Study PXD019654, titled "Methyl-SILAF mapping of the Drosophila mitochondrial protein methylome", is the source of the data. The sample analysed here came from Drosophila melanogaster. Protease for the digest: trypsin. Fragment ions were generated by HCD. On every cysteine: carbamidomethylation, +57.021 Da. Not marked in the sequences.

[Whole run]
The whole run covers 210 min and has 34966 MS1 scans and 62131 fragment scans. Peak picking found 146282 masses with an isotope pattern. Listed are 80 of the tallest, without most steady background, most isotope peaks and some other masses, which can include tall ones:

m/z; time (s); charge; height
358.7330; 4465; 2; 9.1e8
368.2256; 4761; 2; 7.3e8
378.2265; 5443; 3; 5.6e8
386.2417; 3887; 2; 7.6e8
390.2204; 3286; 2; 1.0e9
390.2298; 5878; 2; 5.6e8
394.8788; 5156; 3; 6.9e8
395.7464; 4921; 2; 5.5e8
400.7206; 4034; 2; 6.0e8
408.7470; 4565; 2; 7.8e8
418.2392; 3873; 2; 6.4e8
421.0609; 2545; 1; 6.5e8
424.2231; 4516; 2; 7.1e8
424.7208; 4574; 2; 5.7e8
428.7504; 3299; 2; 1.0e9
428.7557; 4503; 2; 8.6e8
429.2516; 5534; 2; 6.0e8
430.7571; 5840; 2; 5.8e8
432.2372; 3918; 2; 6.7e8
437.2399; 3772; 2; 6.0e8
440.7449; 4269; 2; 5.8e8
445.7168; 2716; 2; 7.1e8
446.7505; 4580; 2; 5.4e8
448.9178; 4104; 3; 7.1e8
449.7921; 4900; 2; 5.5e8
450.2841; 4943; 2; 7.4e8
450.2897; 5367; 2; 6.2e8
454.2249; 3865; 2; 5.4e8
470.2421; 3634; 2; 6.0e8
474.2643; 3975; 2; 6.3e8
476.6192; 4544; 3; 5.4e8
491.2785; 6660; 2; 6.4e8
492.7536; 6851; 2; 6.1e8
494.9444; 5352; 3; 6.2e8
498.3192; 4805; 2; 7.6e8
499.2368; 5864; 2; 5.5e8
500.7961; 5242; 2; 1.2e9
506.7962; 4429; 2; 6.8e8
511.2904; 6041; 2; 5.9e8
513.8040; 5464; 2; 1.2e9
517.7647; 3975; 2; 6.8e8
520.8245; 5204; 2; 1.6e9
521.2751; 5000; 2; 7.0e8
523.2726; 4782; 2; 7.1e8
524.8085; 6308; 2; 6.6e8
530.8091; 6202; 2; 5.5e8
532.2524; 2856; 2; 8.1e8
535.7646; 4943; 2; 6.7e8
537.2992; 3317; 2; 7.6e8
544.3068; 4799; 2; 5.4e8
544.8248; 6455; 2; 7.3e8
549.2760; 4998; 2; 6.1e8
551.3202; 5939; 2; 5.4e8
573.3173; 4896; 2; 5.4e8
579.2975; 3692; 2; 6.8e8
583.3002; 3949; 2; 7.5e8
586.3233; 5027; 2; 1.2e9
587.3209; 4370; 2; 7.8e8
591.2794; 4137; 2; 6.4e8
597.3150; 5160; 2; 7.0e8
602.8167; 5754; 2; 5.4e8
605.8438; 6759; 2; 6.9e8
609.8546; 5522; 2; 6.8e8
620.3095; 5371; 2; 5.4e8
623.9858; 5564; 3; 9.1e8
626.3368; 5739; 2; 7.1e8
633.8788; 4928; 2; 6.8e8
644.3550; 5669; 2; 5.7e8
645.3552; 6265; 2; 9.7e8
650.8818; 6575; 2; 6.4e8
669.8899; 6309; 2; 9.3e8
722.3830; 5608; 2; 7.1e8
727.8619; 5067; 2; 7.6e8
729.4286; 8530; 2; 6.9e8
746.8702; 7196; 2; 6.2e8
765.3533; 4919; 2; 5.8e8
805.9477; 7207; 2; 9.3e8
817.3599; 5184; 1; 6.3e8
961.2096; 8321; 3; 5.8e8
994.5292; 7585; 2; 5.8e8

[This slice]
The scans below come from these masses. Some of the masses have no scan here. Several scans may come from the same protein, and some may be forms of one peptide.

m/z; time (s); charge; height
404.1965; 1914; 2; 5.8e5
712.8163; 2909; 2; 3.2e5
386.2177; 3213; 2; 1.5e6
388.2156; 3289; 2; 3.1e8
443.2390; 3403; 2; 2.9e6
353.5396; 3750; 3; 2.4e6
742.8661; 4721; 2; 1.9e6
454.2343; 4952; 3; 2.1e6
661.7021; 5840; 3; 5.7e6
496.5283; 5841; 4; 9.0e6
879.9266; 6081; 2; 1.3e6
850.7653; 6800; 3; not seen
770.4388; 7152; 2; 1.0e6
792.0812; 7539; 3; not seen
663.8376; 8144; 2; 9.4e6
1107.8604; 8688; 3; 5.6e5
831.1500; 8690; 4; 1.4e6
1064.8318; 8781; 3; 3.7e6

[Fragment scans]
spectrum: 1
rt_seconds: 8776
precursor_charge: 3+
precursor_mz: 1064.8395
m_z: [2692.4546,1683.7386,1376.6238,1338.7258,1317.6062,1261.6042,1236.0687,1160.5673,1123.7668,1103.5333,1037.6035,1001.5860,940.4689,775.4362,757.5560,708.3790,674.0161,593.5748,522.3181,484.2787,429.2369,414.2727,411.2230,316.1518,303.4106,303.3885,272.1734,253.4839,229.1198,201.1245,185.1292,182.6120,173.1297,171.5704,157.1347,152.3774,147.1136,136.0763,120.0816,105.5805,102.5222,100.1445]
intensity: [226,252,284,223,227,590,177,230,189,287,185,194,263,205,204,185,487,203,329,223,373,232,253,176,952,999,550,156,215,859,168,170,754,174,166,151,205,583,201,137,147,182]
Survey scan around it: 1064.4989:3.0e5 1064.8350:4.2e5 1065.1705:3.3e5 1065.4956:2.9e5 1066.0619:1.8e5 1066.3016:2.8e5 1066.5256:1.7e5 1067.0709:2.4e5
Sequences that fit:
- SLIDMYSEVLDELSGYDTGYTMADHLPR with an M+1 precursor (90%)
Protein: Dynamin-like GTPase OPA1, mitochondrial (opa1-like-RA, E8NH94)
Fragment assignments: 136.08 = imm. Y; 173.13 = a2; 201.12 = b2; 229.12 = int. ID; 272.17 = y2; 316.15 = int. SEV; 411.22 = b4-H2O; 429.24 = b4; 522.32 = y4; 708.38 = y6; 940.47 = y8; 1103.53 = y9; 1160.57 = y10; 1261.60 = y11; 1376.62 = y12; 1683.74 = y15

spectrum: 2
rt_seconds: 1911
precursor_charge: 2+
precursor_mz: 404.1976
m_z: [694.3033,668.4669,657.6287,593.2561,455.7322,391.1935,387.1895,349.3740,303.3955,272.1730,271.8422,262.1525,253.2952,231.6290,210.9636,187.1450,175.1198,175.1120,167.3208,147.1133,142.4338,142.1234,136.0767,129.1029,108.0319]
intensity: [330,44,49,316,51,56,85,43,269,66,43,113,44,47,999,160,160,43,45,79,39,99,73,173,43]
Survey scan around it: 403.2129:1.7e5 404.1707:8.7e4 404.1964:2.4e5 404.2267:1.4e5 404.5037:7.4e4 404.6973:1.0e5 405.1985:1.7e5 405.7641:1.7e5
Sequences that fit:
- ITSDESR (99%)
Protein: Dynamin-like GTPase OPA1, mitochondrial (opa1-like-RA, E8NH94)
Fragment assignments: 175.12 = y1; 187.15 = a2; 262.15 = y2; 391.19 = y3; 593.26 = y5; 694.30 = y6

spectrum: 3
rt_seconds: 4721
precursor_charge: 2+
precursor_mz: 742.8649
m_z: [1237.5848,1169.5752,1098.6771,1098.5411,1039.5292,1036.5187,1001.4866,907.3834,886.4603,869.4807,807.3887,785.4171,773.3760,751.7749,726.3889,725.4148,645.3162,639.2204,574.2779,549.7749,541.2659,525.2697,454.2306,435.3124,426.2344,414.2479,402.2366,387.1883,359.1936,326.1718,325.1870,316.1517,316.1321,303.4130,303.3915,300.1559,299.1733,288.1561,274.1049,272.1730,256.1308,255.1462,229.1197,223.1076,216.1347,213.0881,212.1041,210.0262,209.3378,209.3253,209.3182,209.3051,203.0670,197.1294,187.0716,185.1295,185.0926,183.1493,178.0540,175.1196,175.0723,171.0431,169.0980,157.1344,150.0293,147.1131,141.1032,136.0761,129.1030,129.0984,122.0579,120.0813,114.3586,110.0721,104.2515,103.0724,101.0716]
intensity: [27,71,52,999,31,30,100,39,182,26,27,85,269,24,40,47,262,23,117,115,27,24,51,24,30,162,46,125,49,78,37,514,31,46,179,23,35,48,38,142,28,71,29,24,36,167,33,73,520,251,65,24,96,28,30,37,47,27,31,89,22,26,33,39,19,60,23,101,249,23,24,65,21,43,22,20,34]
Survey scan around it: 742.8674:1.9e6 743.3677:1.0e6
Sequences that fit:
- SDLAPDIQACPAAR (99%)
Protein: Probable cytochrome P450 12b2, mitochondrial (Cyp12b2, Q9V8M2)
Fragment assignments: 101.07 = imm. Q; 141.10 = int. AP-CO; 157.13 = int. LA-CO; 169.10 = int. AP; 175.07 = a2; 175.12 = y1; 185.09 = int. PD-CO; 185.13 = int. LA; 203.07 = b2; 213.09 = int. PD; 229.12 = int. DL; 288.16 = a3; 300.16 = int. DLA; 316.15 = b3; 326.17 = int. PDI; 359.19 = a4; 387.19 = b4; 414.25 = y4; 454.23 = int. PDIQ; 525.27 = int. PDIQA; 541.27 = y10-NH3²⁺; 549.77 = y10²⁺; 574.28 = y5; 645.32 = y6; 773.38 = y7; 886.46 = y8; 1001.49 = y9; 1098.54 = y10; 1169.58 = y11

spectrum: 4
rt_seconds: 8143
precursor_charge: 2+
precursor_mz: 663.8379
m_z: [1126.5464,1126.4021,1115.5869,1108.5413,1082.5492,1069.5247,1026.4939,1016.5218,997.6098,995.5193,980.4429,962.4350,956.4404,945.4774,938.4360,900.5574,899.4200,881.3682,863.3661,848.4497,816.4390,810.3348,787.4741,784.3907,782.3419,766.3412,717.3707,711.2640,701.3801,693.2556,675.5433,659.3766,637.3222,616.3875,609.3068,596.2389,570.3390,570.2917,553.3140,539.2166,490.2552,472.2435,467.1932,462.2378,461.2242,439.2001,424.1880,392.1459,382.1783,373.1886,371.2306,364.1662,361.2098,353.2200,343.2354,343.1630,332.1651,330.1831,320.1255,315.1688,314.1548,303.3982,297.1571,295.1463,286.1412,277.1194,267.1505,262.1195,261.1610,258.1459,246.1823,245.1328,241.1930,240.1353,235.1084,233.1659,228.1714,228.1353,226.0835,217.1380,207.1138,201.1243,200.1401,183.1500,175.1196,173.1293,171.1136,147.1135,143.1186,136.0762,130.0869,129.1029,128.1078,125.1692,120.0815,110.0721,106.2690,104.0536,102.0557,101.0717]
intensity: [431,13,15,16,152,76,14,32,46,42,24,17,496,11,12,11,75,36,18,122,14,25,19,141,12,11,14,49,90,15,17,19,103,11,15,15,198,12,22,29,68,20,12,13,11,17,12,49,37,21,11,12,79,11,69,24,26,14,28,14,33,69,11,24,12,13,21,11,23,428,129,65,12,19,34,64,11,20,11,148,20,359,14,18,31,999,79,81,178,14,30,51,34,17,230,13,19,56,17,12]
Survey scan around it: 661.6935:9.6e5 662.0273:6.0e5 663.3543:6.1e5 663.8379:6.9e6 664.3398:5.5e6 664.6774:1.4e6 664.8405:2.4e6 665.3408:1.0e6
Sequences that fit:
- MLSFFMPGGALR (90%)
Protein: Probable cytochrome P450 12b2, mitochondrial (Cyp12b2, Q9V8M2)
Fragment assignments: 104.05 = imm. M; 120.08 = imm. F; 175.12 = y1; 217.14 = a2; 245.13 = b2; 314.15 = b3-H2O; 332.17 = b3; 461.22 = b4-H2O; 553.31 = y6-NH3; 570.34 = y6; 701.38 = y7; 848.45 = y8; 995.52 = y9; 1082.55 = y10

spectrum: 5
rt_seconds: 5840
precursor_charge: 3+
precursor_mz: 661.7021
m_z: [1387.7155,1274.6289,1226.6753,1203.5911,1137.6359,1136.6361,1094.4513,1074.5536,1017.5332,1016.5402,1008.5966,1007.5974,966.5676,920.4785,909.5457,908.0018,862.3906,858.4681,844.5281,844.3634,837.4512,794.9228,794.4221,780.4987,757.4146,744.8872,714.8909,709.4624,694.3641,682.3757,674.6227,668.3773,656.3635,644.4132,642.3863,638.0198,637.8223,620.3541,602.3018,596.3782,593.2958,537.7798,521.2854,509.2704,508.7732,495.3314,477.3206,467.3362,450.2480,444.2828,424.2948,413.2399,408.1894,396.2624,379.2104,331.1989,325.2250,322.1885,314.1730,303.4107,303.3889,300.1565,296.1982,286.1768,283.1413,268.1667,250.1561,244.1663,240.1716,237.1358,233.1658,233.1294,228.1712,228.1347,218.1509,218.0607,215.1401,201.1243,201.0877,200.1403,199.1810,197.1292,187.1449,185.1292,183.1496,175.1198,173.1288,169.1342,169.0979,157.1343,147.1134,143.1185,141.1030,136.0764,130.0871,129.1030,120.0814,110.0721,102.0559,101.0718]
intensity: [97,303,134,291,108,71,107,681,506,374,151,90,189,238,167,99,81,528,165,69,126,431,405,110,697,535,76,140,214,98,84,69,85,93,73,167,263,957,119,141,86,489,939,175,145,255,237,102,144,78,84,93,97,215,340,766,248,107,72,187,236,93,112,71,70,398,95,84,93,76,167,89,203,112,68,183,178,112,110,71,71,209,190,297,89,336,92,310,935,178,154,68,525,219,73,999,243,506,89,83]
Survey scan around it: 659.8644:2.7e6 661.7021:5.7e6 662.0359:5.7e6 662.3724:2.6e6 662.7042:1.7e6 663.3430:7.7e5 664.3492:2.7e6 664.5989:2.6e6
Sequences that fit:
- APVKVTLAEGPYHVAQFR (99%)
Protein: Dynamin-like GTPase OPA1, mitochondrial (opa1-like-RA, E8NH94)
Fragment assignments: 101.07 = imm. Q; 102.06 = imm. E; 110.07 = imm. H; 120.08 = imm. F; 136.08 = imm. Y; 141.10 = a2; 157.13 = int. LA-CO; 169.10 = b2; 169.13 = int. PV-CO; 173.13 = int. VT-CO; 175.12 = y1; 185.13 = int. LA; 187.14 = int. TL-CO; 197.13 = int. PV; 201.09 = int. AE; 201.12 = int. VT; 215.14 = int. TL; 228.17 = int. VK; 237.14 = int. HV; 240.17 = a3; 250.16 = b3-H2O; 268.17 = b3; 286.18 = int. TLA; 314.17 = int. LAE; 322.19 = y2; 325.23 = int. PVK; 379.21 = y6²⁺; 396.26 = b4; 424.29 = int. PVKV; 450.25 = y3; 467.34 = a5; 477.32 = b5-H2O; 495.33 = b5; 509.27 = y8²⁺; 521.29 = y4; 537.78 = y9²⁺; 593.30 = y10-H2O²⁺; 596.38 = b6; 602.30 = y10²⁺; 620.35 = y5; 637.82 = y11²⁺; 638.02 = y17³⁺; 682.38 = b13²⁺; 694.36 = y12²⁺; 709.46 = b7; 744.89 = y13²⁺; 757.41 = y6; 780.50 = b8; 794.42 = y14²⁺; 794.92 = y14²⁺+i; 858.47 = y15²⁺; 908.00 = y16²⁺; 909.55 = b9; 920.48 = y7; 966.57 = b10; 1017.53 = y8; 1074.55 = y9; 1203.59 = y10; 1226.68 = b12; 1274.63 = y11; 1387.72 = y12

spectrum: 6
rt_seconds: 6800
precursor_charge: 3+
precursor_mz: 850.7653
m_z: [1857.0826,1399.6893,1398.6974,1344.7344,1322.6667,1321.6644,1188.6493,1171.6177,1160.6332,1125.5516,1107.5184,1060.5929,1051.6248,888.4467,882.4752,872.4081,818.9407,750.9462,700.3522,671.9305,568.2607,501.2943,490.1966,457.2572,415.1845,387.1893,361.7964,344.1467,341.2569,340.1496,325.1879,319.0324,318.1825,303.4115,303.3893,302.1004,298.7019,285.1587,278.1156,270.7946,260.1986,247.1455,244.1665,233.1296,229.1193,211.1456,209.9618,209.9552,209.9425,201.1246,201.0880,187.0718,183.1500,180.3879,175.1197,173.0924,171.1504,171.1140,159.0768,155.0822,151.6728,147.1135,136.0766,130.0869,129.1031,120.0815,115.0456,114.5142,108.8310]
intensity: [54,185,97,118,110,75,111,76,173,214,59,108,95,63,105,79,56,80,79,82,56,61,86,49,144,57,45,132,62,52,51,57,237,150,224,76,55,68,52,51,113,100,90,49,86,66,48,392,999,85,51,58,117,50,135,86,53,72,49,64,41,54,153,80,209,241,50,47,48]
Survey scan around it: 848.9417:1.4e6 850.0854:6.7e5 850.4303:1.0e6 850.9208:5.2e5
Sequences that fit:
- LDDAIEAADYQGVQIVETKDDLK with an M+1 precursor (90%)
Protein: Dynamin-like GTPase OPA1, mitochondrial (opa1-like-RA, E8NH94)
Fragment assignments: 129.10 = y1-H2O; 130.09 = y1-NH3; 136.08 = imm. Y; 147.11 = y1; 201.12 = a2; 229.12 = b2; 260.20 = y2; 344.15 = b3; 387.19 = a4; 415.18 = b4; 1060.59 = y9; 1171.62 = y10-NH3; 1188.65 = y10; 1344.73 = y12

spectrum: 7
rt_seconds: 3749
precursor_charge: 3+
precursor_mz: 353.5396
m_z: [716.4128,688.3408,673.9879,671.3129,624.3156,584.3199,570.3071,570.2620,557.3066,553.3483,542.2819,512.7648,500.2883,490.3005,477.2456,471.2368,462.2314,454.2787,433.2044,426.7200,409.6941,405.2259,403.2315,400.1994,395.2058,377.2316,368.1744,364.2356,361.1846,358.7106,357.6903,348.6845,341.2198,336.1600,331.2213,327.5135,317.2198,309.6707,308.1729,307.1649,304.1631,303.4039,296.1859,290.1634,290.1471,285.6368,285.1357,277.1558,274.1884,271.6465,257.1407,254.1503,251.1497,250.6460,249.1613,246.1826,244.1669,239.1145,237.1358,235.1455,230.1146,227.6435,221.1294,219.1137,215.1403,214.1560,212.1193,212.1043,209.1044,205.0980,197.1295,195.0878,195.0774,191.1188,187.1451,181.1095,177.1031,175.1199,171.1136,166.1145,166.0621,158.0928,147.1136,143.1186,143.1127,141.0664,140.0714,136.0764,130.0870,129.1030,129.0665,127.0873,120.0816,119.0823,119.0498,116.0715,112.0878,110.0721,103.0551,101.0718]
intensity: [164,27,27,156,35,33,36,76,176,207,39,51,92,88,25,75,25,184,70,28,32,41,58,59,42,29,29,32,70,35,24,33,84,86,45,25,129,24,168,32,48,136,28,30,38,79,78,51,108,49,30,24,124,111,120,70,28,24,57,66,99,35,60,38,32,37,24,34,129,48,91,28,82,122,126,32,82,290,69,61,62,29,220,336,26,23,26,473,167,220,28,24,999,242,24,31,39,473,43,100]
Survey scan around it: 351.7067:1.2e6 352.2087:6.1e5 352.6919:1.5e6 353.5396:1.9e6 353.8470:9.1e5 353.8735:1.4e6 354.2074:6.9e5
Sequences that fit:
- TQLYVHAVK (99%)
Protein: Dihydrouridine synthase 2, isoform A (Dus2, Q9VY45)
Fragment assignments: 101.07 = imm. Q; 110.07 = imm. H; 129.10 = y1-H2O; 130.09 = y1-NH3; 136.08 = imm. Y; 147.11 = y1; 212.10 = b2-H2O; 227.64 = y4²⁺; 230.11 = b2; 246.18 = y2; 308.17 = int. VHA; 317.22 = y3; 358.71 = y6²⁺; 400.20 = int. YVH; 454.28 = y4; 471.24 = int. YVHA; 553.35 = y5; 716.41 = y6

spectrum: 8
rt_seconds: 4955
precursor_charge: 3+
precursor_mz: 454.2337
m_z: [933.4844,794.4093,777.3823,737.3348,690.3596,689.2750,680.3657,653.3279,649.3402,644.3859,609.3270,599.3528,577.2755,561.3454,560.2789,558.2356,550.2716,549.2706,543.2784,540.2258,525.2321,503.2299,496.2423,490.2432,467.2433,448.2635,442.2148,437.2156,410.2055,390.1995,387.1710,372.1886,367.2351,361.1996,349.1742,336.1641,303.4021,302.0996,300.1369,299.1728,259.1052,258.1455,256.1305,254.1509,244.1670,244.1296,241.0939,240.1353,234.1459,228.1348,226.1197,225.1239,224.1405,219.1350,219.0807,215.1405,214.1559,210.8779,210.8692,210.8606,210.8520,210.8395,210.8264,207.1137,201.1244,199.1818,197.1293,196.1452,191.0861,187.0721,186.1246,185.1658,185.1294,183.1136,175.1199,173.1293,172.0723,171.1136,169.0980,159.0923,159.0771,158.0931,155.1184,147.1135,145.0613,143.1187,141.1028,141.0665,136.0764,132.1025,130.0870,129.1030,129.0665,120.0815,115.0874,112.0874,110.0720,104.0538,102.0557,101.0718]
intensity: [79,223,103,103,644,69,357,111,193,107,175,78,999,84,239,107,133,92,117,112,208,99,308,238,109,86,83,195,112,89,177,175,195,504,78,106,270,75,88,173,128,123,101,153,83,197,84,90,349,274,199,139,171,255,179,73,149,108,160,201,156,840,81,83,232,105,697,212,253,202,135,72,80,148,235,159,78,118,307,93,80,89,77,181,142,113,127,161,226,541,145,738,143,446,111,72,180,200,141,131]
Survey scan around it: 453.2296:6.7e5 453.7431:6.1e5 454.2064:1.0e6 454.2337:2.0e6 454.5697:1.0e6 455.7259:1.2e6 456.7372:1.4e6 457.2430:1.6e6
Sequences that fit:
- QLGEDKLSEWR (99%)
Protein: Dynamin-like GTPase OPA1, mitochondrial (opa1-like-RA, E8NH94)
Fragment assignments: 101.07 = a1; 102.06 = imm. E; 112.09 = imm. R-NH3; 158.09 = y1-NH3; 159.09 = imm. W; 175.12 = y1; 214.16 = a2; 224.14 = b2-H2O; 225.12 = b2-NH3; 299.17 = b3; 302.10 = int. GED; 361.20 = y2; 410.21 = b4-H2O; 467.24 = y7²⁺; 490.24 = y3; 525.23 = b5-H2O; 560.28 = y9²⁺; 577.28 = y4; 653.33 = b6-H2O; 690.36 = y5; 933.48 = y7

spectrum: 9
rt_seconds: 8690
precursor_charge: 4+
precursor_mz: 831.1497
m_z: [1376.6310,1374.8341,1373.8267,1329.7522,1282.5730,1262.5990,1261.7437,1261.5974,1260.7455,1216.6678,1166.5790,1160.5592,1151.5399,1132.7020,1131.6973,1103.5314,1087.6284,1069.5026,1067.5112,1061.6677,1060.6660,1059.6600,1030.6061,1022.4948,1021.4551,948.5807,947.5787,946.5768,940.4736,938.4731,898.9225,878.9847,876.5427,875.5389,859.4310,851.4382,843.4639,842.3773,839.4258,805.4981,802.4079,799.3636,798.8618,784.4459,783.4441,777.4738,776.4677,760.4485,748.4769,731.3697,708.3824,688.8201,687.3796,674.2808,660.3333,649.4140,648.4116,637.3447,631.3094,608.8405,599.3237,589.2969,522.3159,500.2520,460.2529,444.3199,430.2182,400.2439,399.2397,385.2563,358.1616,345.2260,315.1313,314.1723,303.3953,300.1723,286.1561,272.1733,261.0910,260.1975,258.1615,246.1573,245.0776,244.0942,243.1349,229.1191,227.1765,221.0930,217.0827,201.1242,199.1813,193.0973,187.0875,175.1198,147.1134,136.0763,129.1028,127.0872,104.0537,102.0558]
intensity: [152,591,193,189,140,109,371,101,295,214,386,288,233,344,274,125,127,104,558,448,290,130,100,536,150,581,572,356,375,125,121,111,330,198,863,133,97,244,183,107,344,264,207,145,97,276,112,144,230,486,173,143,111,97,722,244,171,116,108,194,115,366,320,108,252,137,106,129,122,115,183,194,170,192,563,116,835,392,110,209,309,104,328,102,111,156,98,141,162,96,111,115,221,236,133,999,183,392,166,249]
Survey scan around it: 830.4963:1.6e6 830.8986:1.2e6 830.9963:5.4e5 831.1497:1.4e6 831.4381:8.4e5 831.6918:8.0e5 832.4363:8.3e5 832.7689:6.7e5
Sequences that fit:
- KSLIDMYSEVLDELSGYDTGYTMADHLPR with an M+2 precursor (99%)
Protein: Dynamin-like GTPase OPA1, mitochondrial (opa1-like-RA, E8NH94)
Fragment assignments: 102.06 = imm. E; 104.05 = imm. M; 136.08 = imm. Y; 175.12 = y1; 272.17 = y2; 358.16 = int. LDE; 385.26 = y3; 522.32 = y4; 631.31 = y11²⁺; 637.34 = y5; 688.82 = y12²⁺; 708.38 = y6; 798.86 = y14²⁺; 799.36 = y14²⁺+i; 839.43 = y7; 842.38 = y15²⁺; 851.44 = b7; 898.92 = y16²⁺; 938.47 = b8; 940.47 = y8; 1067.51 = b9; 1103.53 = y9; 1160.56 = y10; 1166.58 = b10; 1261.60 = y11; 1262.60 = y11+i; 1376.63 = y12

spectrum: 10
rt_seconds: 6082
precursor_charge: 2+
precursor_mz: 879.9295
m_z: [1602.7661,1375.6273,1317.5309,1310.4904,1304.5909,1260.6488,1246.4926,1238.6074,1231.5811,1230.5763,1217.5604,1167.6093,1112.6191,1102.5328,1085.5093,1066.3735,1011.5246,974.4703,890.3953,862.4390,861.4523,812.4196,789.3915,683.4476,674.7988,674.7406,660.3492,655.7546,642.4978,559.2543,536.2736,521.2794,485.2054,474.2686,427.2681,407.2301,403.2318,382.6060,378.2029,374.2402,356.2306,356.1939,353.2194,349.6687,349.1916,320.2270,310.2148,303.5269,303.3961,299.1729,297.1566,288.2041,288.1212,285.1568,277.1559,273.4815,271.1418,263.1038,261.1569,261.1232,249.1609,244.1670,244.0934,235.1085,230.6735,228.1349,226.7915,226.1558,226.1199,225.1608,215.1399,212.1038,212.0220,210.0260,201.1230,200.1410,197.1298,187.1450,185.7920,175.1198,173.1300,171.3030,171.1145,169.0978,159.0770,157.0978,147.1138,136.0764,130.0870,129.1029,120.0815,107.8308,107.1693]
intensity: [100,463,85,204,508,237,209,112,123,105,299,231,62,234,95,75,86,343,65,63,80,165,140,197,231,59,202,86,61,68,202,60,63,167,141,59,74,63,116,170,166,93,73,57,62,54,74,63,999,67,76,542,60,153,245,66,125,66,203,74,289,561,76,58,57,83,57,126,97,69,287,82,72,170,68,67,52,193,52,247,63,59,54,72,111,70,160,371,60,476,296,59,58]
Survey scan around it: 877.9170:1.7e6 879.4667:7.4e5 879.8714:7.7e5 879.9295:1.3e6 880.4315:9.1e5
Sequences that fit:
- GVGGLASDQGQEWADIR (99%)
Protein: Probable cytochrome P450 12b2, mitochondrial (Cyp12b2, Q9V8M2)
Fragment assignments: 129.10 = a2; 157.10 = b2; 175.12 = y1; 228.13 = int. GGL; 271.14 = b4; 288.20 = y2; 299.17 = int. GGLA; 403.23 = y3; 474.27 = y4; 660.35 = y5; 789.39 = y6; 974.47 = y8; 1085.51 = y9-NH3; 1102.53 = y9; 1217.56 = y10; 1304.59 = y11; 1375.63 = y12; 1602.77 = y15
Probably mixed in: YLADKGVFSEQLYPK, 2+, precursor 879.47. Ions: 147.11 = y1; 244.17 = y2; 277.16 = b2; 407.23 = y3; 1011.52 = y8; 1167.61 = y10; 1238.61 = b11

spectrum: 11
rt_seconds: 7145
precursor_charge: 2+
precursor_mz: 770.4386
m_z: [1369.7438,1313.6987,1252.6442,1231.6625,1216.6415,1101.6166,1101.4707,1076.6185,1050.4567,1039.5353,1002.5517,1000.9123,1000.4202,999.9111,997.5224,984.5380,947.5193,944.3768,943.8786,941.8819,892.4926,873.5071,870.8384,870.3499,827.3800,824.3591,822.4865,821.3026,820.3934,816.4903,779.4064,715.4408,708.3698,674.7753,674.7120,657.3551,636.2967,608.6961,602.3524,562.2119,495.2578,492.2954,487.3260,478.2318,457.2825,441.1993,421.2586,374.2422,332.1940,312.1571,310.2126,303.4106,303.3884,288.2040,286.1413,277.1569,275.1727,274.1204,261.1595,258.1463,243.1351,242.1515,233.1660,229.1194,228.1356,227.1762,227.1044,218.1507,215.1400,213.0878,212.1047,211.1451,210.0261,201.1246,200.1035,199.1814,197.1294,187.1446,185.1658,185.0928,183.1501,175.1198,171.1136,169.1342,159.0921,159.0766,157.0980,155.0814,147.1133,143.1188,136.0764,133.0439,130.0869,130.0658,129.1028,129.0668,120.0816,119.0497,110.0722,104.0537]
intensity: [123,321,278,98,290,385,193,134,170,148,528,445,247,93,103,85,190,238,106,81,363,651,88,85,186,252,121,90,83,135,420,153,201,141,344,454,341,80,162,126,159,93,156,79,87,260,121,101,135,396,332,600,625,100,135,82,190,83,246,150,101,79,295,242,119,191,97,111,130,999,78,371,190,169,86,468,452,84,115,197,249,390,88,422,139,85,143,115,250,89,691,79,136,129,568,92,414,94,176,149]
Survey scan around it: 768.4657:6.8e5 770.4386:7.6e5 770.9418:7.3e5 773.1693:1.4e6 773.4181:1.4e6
Sequences that fit:
- ILPDVEGTIDLVQK (99%)
Protein: Dihydrouridine synthase 2, isoform A (Dus2, Q9VY45)
Fragment assignments: 129.10 = y1-H2O; 130.09 = y1-NH3; 147.11 = y1; 199.18 = a2; 227.18 = b2; 258.15 = y2-NH3; 275.17 = y2; 286.14 = int. VEG; 312.16 = int. PDV; 374.24 = y3; 441.20 = int. PDVE; 487.33 = y4; 602.35 = y5; 657.36 = y12²⁺; 715.44 = y6; 816.49 = y7; 873.51 = y8; 984.54 = y9-H2O; 1002.55 = y9; 1101.62 = y10; 1216.64 = y11; 1313.70 = y12
Probably mixed in: LQCCPTSDGSGAAILASEAFVR, 3+, precursor 770.71. Ions: 175.12 = y1; 242.15 = b2; 421.26 = y3; 492.30 = y4; 562.21 = b4; 708.37 = y6; 779.41 = y7; 892.49 = y8; 1076.62 = y10

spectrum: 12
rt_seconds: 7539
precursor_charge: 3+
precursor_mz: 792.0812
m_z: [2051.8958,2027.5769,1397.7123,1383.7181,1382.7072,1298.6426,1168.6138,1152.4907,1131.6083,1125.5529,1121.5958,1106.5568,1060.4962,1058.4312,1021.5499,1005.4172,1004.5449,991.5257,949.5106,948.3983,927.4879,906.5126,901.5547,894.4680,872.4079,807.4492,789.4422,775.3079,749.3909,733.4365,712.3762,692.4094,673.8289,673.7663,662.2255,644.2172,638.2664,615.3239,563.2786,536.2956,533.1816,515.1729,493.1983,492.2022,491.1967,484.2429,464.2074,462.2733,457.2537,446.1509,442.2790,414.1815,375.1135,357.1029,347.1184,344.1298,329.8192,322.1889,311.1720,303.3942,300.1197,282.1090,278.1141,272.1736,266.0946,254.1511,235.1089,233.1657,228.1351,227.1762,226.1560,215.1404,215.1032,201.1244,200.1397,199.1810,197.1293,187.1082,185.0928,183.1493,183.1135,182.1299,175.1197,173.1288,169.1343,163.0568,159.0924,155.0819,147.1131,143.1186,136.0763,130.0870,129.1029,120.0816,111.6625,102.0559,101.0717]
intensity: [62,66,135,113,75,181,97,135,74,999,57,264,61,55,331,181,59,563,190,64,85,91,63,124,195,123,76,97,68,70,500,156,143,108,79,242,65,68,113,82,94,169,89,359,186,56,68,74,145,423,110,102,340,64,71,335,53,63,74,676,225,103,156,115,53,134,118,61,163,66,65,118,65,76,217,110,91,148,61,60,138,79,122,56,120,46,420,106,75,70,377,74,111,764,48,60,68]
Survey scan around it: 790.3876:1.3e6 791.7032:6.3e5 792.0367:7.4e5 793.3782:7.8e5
Sequences that fit:
- RPNPALGTVDFVDPSDGTIVFR with an M+1 precursor (99%)
Protein: Dihydrouridine synthase 2, isoform A (Dus2, Q9VY45)
Fragment assignments: 120.08 = imm. F; 175.12 = y1; 322.19 = y2; 536.30 = b5; 692.41 = y6; 789.44 = b8-H2O; 807.45 = b8; 894.47 = y8; 906.51 = b9; 991.53 = y9; 1021.55 = b10; 1106.56 = y10; 1168.61 = b11; 1382.71 = b13; 1383.72 = b13+i

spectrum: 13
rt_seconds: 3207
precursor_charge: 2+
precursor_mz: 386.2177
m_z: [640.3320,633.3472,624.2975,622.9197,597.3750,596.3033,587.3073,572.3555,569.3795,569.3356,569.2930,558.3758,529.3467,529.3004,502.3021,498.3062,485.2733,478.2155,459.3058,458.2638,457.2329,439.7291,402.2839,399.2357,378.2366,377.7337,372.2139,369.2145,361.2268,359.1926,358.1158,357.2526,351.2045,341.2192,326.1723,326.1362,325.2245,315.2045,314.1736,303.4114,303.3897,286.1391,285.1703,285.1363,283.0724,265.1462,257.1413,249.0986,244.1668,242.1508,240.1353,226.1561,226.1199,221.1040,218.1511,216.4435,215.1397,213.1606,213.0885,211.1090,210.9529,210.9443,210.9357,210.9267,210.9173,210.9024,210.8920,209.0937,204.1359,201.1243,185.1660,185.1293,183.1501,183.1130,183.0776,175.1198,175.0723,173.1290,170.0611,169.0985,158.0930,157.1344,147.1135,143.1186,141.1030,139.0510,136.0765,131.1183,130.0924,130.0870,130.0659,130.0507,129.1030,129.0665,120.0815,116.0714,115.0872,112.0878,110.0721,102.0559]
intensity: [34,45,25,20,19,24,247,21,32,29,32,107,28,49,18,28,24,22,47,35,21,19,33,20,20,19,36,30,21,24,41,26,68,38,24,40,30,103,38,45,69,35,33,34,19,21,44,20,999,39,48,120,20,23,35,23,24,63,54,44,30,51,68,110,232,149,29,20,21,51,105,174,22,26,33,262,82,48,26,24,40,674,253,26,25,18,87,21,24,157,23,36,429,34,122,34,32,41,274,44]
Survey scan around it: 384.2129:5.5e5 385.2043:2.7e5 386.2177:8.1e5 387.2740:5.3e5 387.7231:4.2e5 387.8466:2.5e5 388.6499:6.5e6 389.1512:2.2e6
Sequences that fit:
- AIEVDPK (98%)
Protein: Dynamin-like GTPase OPA1, mitochondrial (opa1-like-RA, E8NH94)
Fragment assignments: 102.06 = imm. E; 129.10 = y1-H2O; 130.09 = y1-NH3; 147.11 = y1; 157.13 = a2; 185.13 = b2; 226.16 = y2-H2O; 244.17 = y2; 314.17 = b3; 359.19 = y3; 457.23 = int. IEVD; 458.26 = y4; 569.29 = y5-H2O; 587.31 = y5

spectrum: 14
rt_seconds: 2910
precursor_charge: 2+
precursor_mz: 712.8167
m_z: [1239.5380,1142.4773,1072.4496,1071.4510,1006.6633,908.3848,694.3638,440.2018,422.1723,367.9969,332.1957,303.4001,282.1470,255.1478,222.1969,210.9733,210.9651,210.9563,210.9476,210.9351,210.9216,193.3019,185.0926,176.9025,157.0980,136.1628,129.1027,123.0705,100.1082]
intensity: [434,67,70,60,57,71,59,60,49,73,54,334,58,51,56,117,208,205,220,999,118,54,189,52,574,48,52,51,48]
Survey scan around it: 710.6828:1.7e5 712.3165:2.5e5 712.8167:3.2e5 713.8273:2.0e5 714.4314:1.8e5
Sequences that fit:
- SPPAYETQQCDK with an M+1 precursor (90%)
Protein: Dihydrouridine synthase 2, isoform A (Dus2, Q9VY45)
Fragment assignments: 129.10 = y1-H2O; 157.10 = a2; 185.09 = b2; 282.15 = b3; 422.17 = y3; 908.38 = y7; 1071.45 = y8; 1072.45 = y8+i; 1142.48 = y9; 1239.54 = y10

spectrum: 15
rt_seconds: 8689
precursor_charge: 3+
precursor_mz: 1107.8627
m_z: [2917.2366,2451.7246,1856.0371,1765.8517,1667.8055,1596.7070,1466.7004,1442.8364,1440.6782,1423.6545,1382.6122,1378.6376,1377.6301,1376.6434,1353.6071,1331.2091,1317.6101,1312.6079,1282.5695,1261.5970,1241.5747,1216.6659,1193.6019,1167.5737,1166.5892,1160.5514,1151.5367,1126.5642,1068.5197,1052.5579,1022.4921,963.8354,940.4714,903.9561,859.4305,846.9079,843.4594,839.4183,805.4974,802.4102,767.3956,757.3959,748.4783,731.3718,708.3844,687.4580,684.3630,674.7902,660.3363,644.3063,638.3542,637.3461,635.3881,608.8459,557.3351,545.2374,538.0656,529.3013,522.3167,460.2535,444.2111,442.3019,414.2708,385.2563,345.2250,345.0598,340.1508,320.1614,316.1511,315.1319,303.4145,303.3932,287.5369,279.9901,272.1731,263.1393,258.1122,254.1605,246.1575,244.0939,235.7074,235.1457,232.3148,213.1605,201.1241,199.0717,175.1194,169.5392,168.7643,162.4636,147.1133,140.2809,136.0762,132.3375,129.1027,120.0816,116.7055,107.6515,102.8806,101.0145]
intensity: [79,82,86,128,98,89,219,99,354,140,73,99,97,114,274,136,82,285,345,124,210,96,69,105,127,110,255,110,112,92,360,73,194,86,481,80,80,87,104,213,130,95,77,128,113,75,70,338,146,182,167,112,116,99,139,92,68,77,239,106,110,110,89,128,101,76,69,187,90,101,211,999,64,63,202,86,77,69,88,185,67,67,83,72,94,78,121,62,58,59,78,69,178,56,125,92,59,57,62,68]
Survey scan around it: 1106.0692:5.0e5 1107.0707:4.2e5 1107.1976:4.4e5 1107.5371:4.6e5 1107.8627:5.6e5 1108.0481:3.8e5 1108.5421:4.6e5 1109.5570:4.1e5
Sequences that fit:
- KSLIDMYSEVLDELSGYDTGYTMADHLPR with an M+2 precursor (99%)
Protein: Dynamin-like GTPase OPA1, mitochondrial (opa1-like-RA, E8NH94)
Fragment assignments: 136.08 = imm. Y; 175.12 = y1; 254.16 = y2-H2O; 272.17 = y2; 385.26 = y3; 442.30 = b4; 522.32 = y4; 557.34 = b5; 637.35 = y5; 638.35 = y5+i; 708.38 = y6; 839.42 = y7; 940.47 = y8; 1160.55 = y10; 1166.59 = b10; 1261.60 = y11; 1376.64 = y12; 1596.71 = y14; 2917.24 = b26-H2O

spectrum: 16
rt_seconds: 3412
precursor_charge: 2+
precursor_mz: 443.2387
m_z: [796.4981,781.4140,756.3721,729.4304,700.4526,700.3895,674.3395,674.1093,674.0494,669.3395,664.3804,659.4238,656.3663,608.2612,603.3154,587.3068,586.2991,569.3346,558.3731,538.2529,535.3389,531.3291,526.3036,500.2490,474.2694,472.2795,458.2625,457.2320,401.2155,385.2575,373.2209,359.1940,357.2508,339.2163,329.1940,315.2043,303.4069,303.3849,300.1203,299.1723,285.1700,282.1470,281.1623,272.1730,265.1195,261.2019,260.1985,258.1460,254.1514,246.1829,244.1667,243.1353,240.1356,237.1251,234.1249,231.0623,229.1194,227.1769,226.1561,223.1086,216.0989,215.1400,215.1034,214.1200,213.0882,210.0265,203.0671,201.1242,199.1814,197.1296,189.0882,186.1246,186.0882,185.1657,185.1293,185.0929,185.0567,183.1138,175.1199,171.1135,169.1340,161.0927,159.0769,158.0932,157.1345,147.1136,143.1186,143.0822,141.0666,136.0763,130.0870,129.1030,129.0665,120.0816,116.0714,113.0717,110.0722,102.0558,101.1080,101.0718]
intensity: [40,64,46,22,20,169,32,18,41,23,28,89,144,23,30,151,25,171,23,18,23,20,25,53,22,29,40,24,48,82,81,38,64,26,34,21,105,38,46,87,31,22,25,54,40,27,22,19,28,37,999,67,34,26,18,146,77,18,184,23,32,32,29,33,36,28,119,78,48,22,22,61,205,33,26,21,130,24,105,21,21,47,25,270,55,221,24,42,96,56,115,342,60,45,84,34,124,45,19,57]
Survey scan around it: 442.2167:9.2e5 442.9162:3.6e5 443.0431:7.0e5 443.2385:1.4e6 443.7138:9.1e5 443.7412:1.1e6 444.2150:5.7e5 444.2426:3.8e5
Relative to scan 13, the neutral mass is about 114.04 Da heavier. The peaks in common include that scan's y1, y2, y3, y4 and y5. Moved by the same mass: that scan's b2 to 299.17 (b3 here).
Sequences that fit:
- NAIEVDPK (99%)
Protein: Dynamin-like GTPase OPA1, mitochondrial (opa1-like-RA, E8NH94)
Fragment assignments: 101.11 = imm. K; 102.06 = imm. E; 129.10 = y1-H2O; 130.09 = y1-NH3; 147.11 = y1; 158.09 = a2; 186.09 = b2; 226.16 = y2-H2O; 244.17 = y2; 281.16 = b3-H2O; 282.15 = b3-NH3; 299.17 = b3; 359.19 = y3; 457.23 = int. IEVD; 458.26 = y4; 587.31 = y5; 700.39 = y6
Probably mixed in: DDSPDLPK, 2+, precursor 443.71. Ions: 231.06 = b2; 357.25 = y3; 472.28 = y4; 569.33 = y5; 656.37 = y6

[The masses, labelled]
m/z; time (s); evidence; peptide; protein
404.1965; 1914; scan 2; ITSDESR; opa1-like-RA
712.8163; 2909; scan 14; SPPAYETQQCDK with an M+1 precursor; Dus2
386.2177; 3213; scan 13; AIEVDPK; opa1-like-RA
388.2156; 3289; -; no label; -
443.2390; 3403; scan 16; NAIEVDPK; opa1-like-RA
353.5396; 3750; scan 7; TQLYVHAVK; Dus2
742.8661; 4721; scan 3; SDLAPDIQACPAAR; Cyp12b2
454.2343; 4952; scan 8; QLGEDKLSEWR; opa1-like-RA
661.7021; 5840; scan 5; APVKVTLAEGPYHVAQFR; opa1-like-RA
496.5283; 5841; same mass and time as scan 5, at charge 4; APVKVTLAEGPYHVAQFR; opa1-like-RA
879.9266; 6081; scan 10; GVGGLASDQGQEWADIR; Cyp12b2
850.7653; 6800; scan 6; LDDAIEAADYQGVQIVETKDDLK with an M+1 precursor; opa1-like-RA
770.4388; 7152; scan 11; ILPDVEGTIDLVQK; Dus2
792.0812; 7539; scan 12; RPNPALGTVDFVDPSDGTIVFR with an M+1 precursor; Dus2
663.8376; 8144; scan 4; MLSFFMPGGALR; Cyp12b2
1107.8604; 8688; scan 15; KSLIDMYSEVLDELSGYDTGYTMADHLPR with an M+2 precursor; opa1-like-RA
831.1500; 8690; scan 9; KSLIDMYSEVLDELSGYDTGYTMADHLPR with an M+2 precursor; opa1-like-RA
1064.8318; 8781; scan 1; SLIDMYSEVLDELSGYDTGYTMADHLPR with an M+1 precursor; opa1-like-RA

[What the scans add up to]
- Scans 1, 2, 5, 6, 8, 9, 13, 15 and 16: 8 peptides of Dynamin-like GTPase OPA1, mitochondrial (opa1-like-RA, E8NH94). These scans cover residues 150-157, 160-170, 177-199, 209-215, 273-301 and 336-353 of its 969 residues.
- Scans 3, 4 and 10: 3 peptides of Probable cytochrome P450 12b2, mitochondrial (Cyp12b2, Q9V8M2). These scans cover residues 64-75, 147-163 and 449-462 of its 535 residues.
- Scans 7, 11, 12 and 14: 4 peptides of Dihydrouridine synthase 2, isoform A (Dus2, Q9VY45). These scans cover residues 67-88, 171-184, 397-405 and 409-420 of its 473 residues.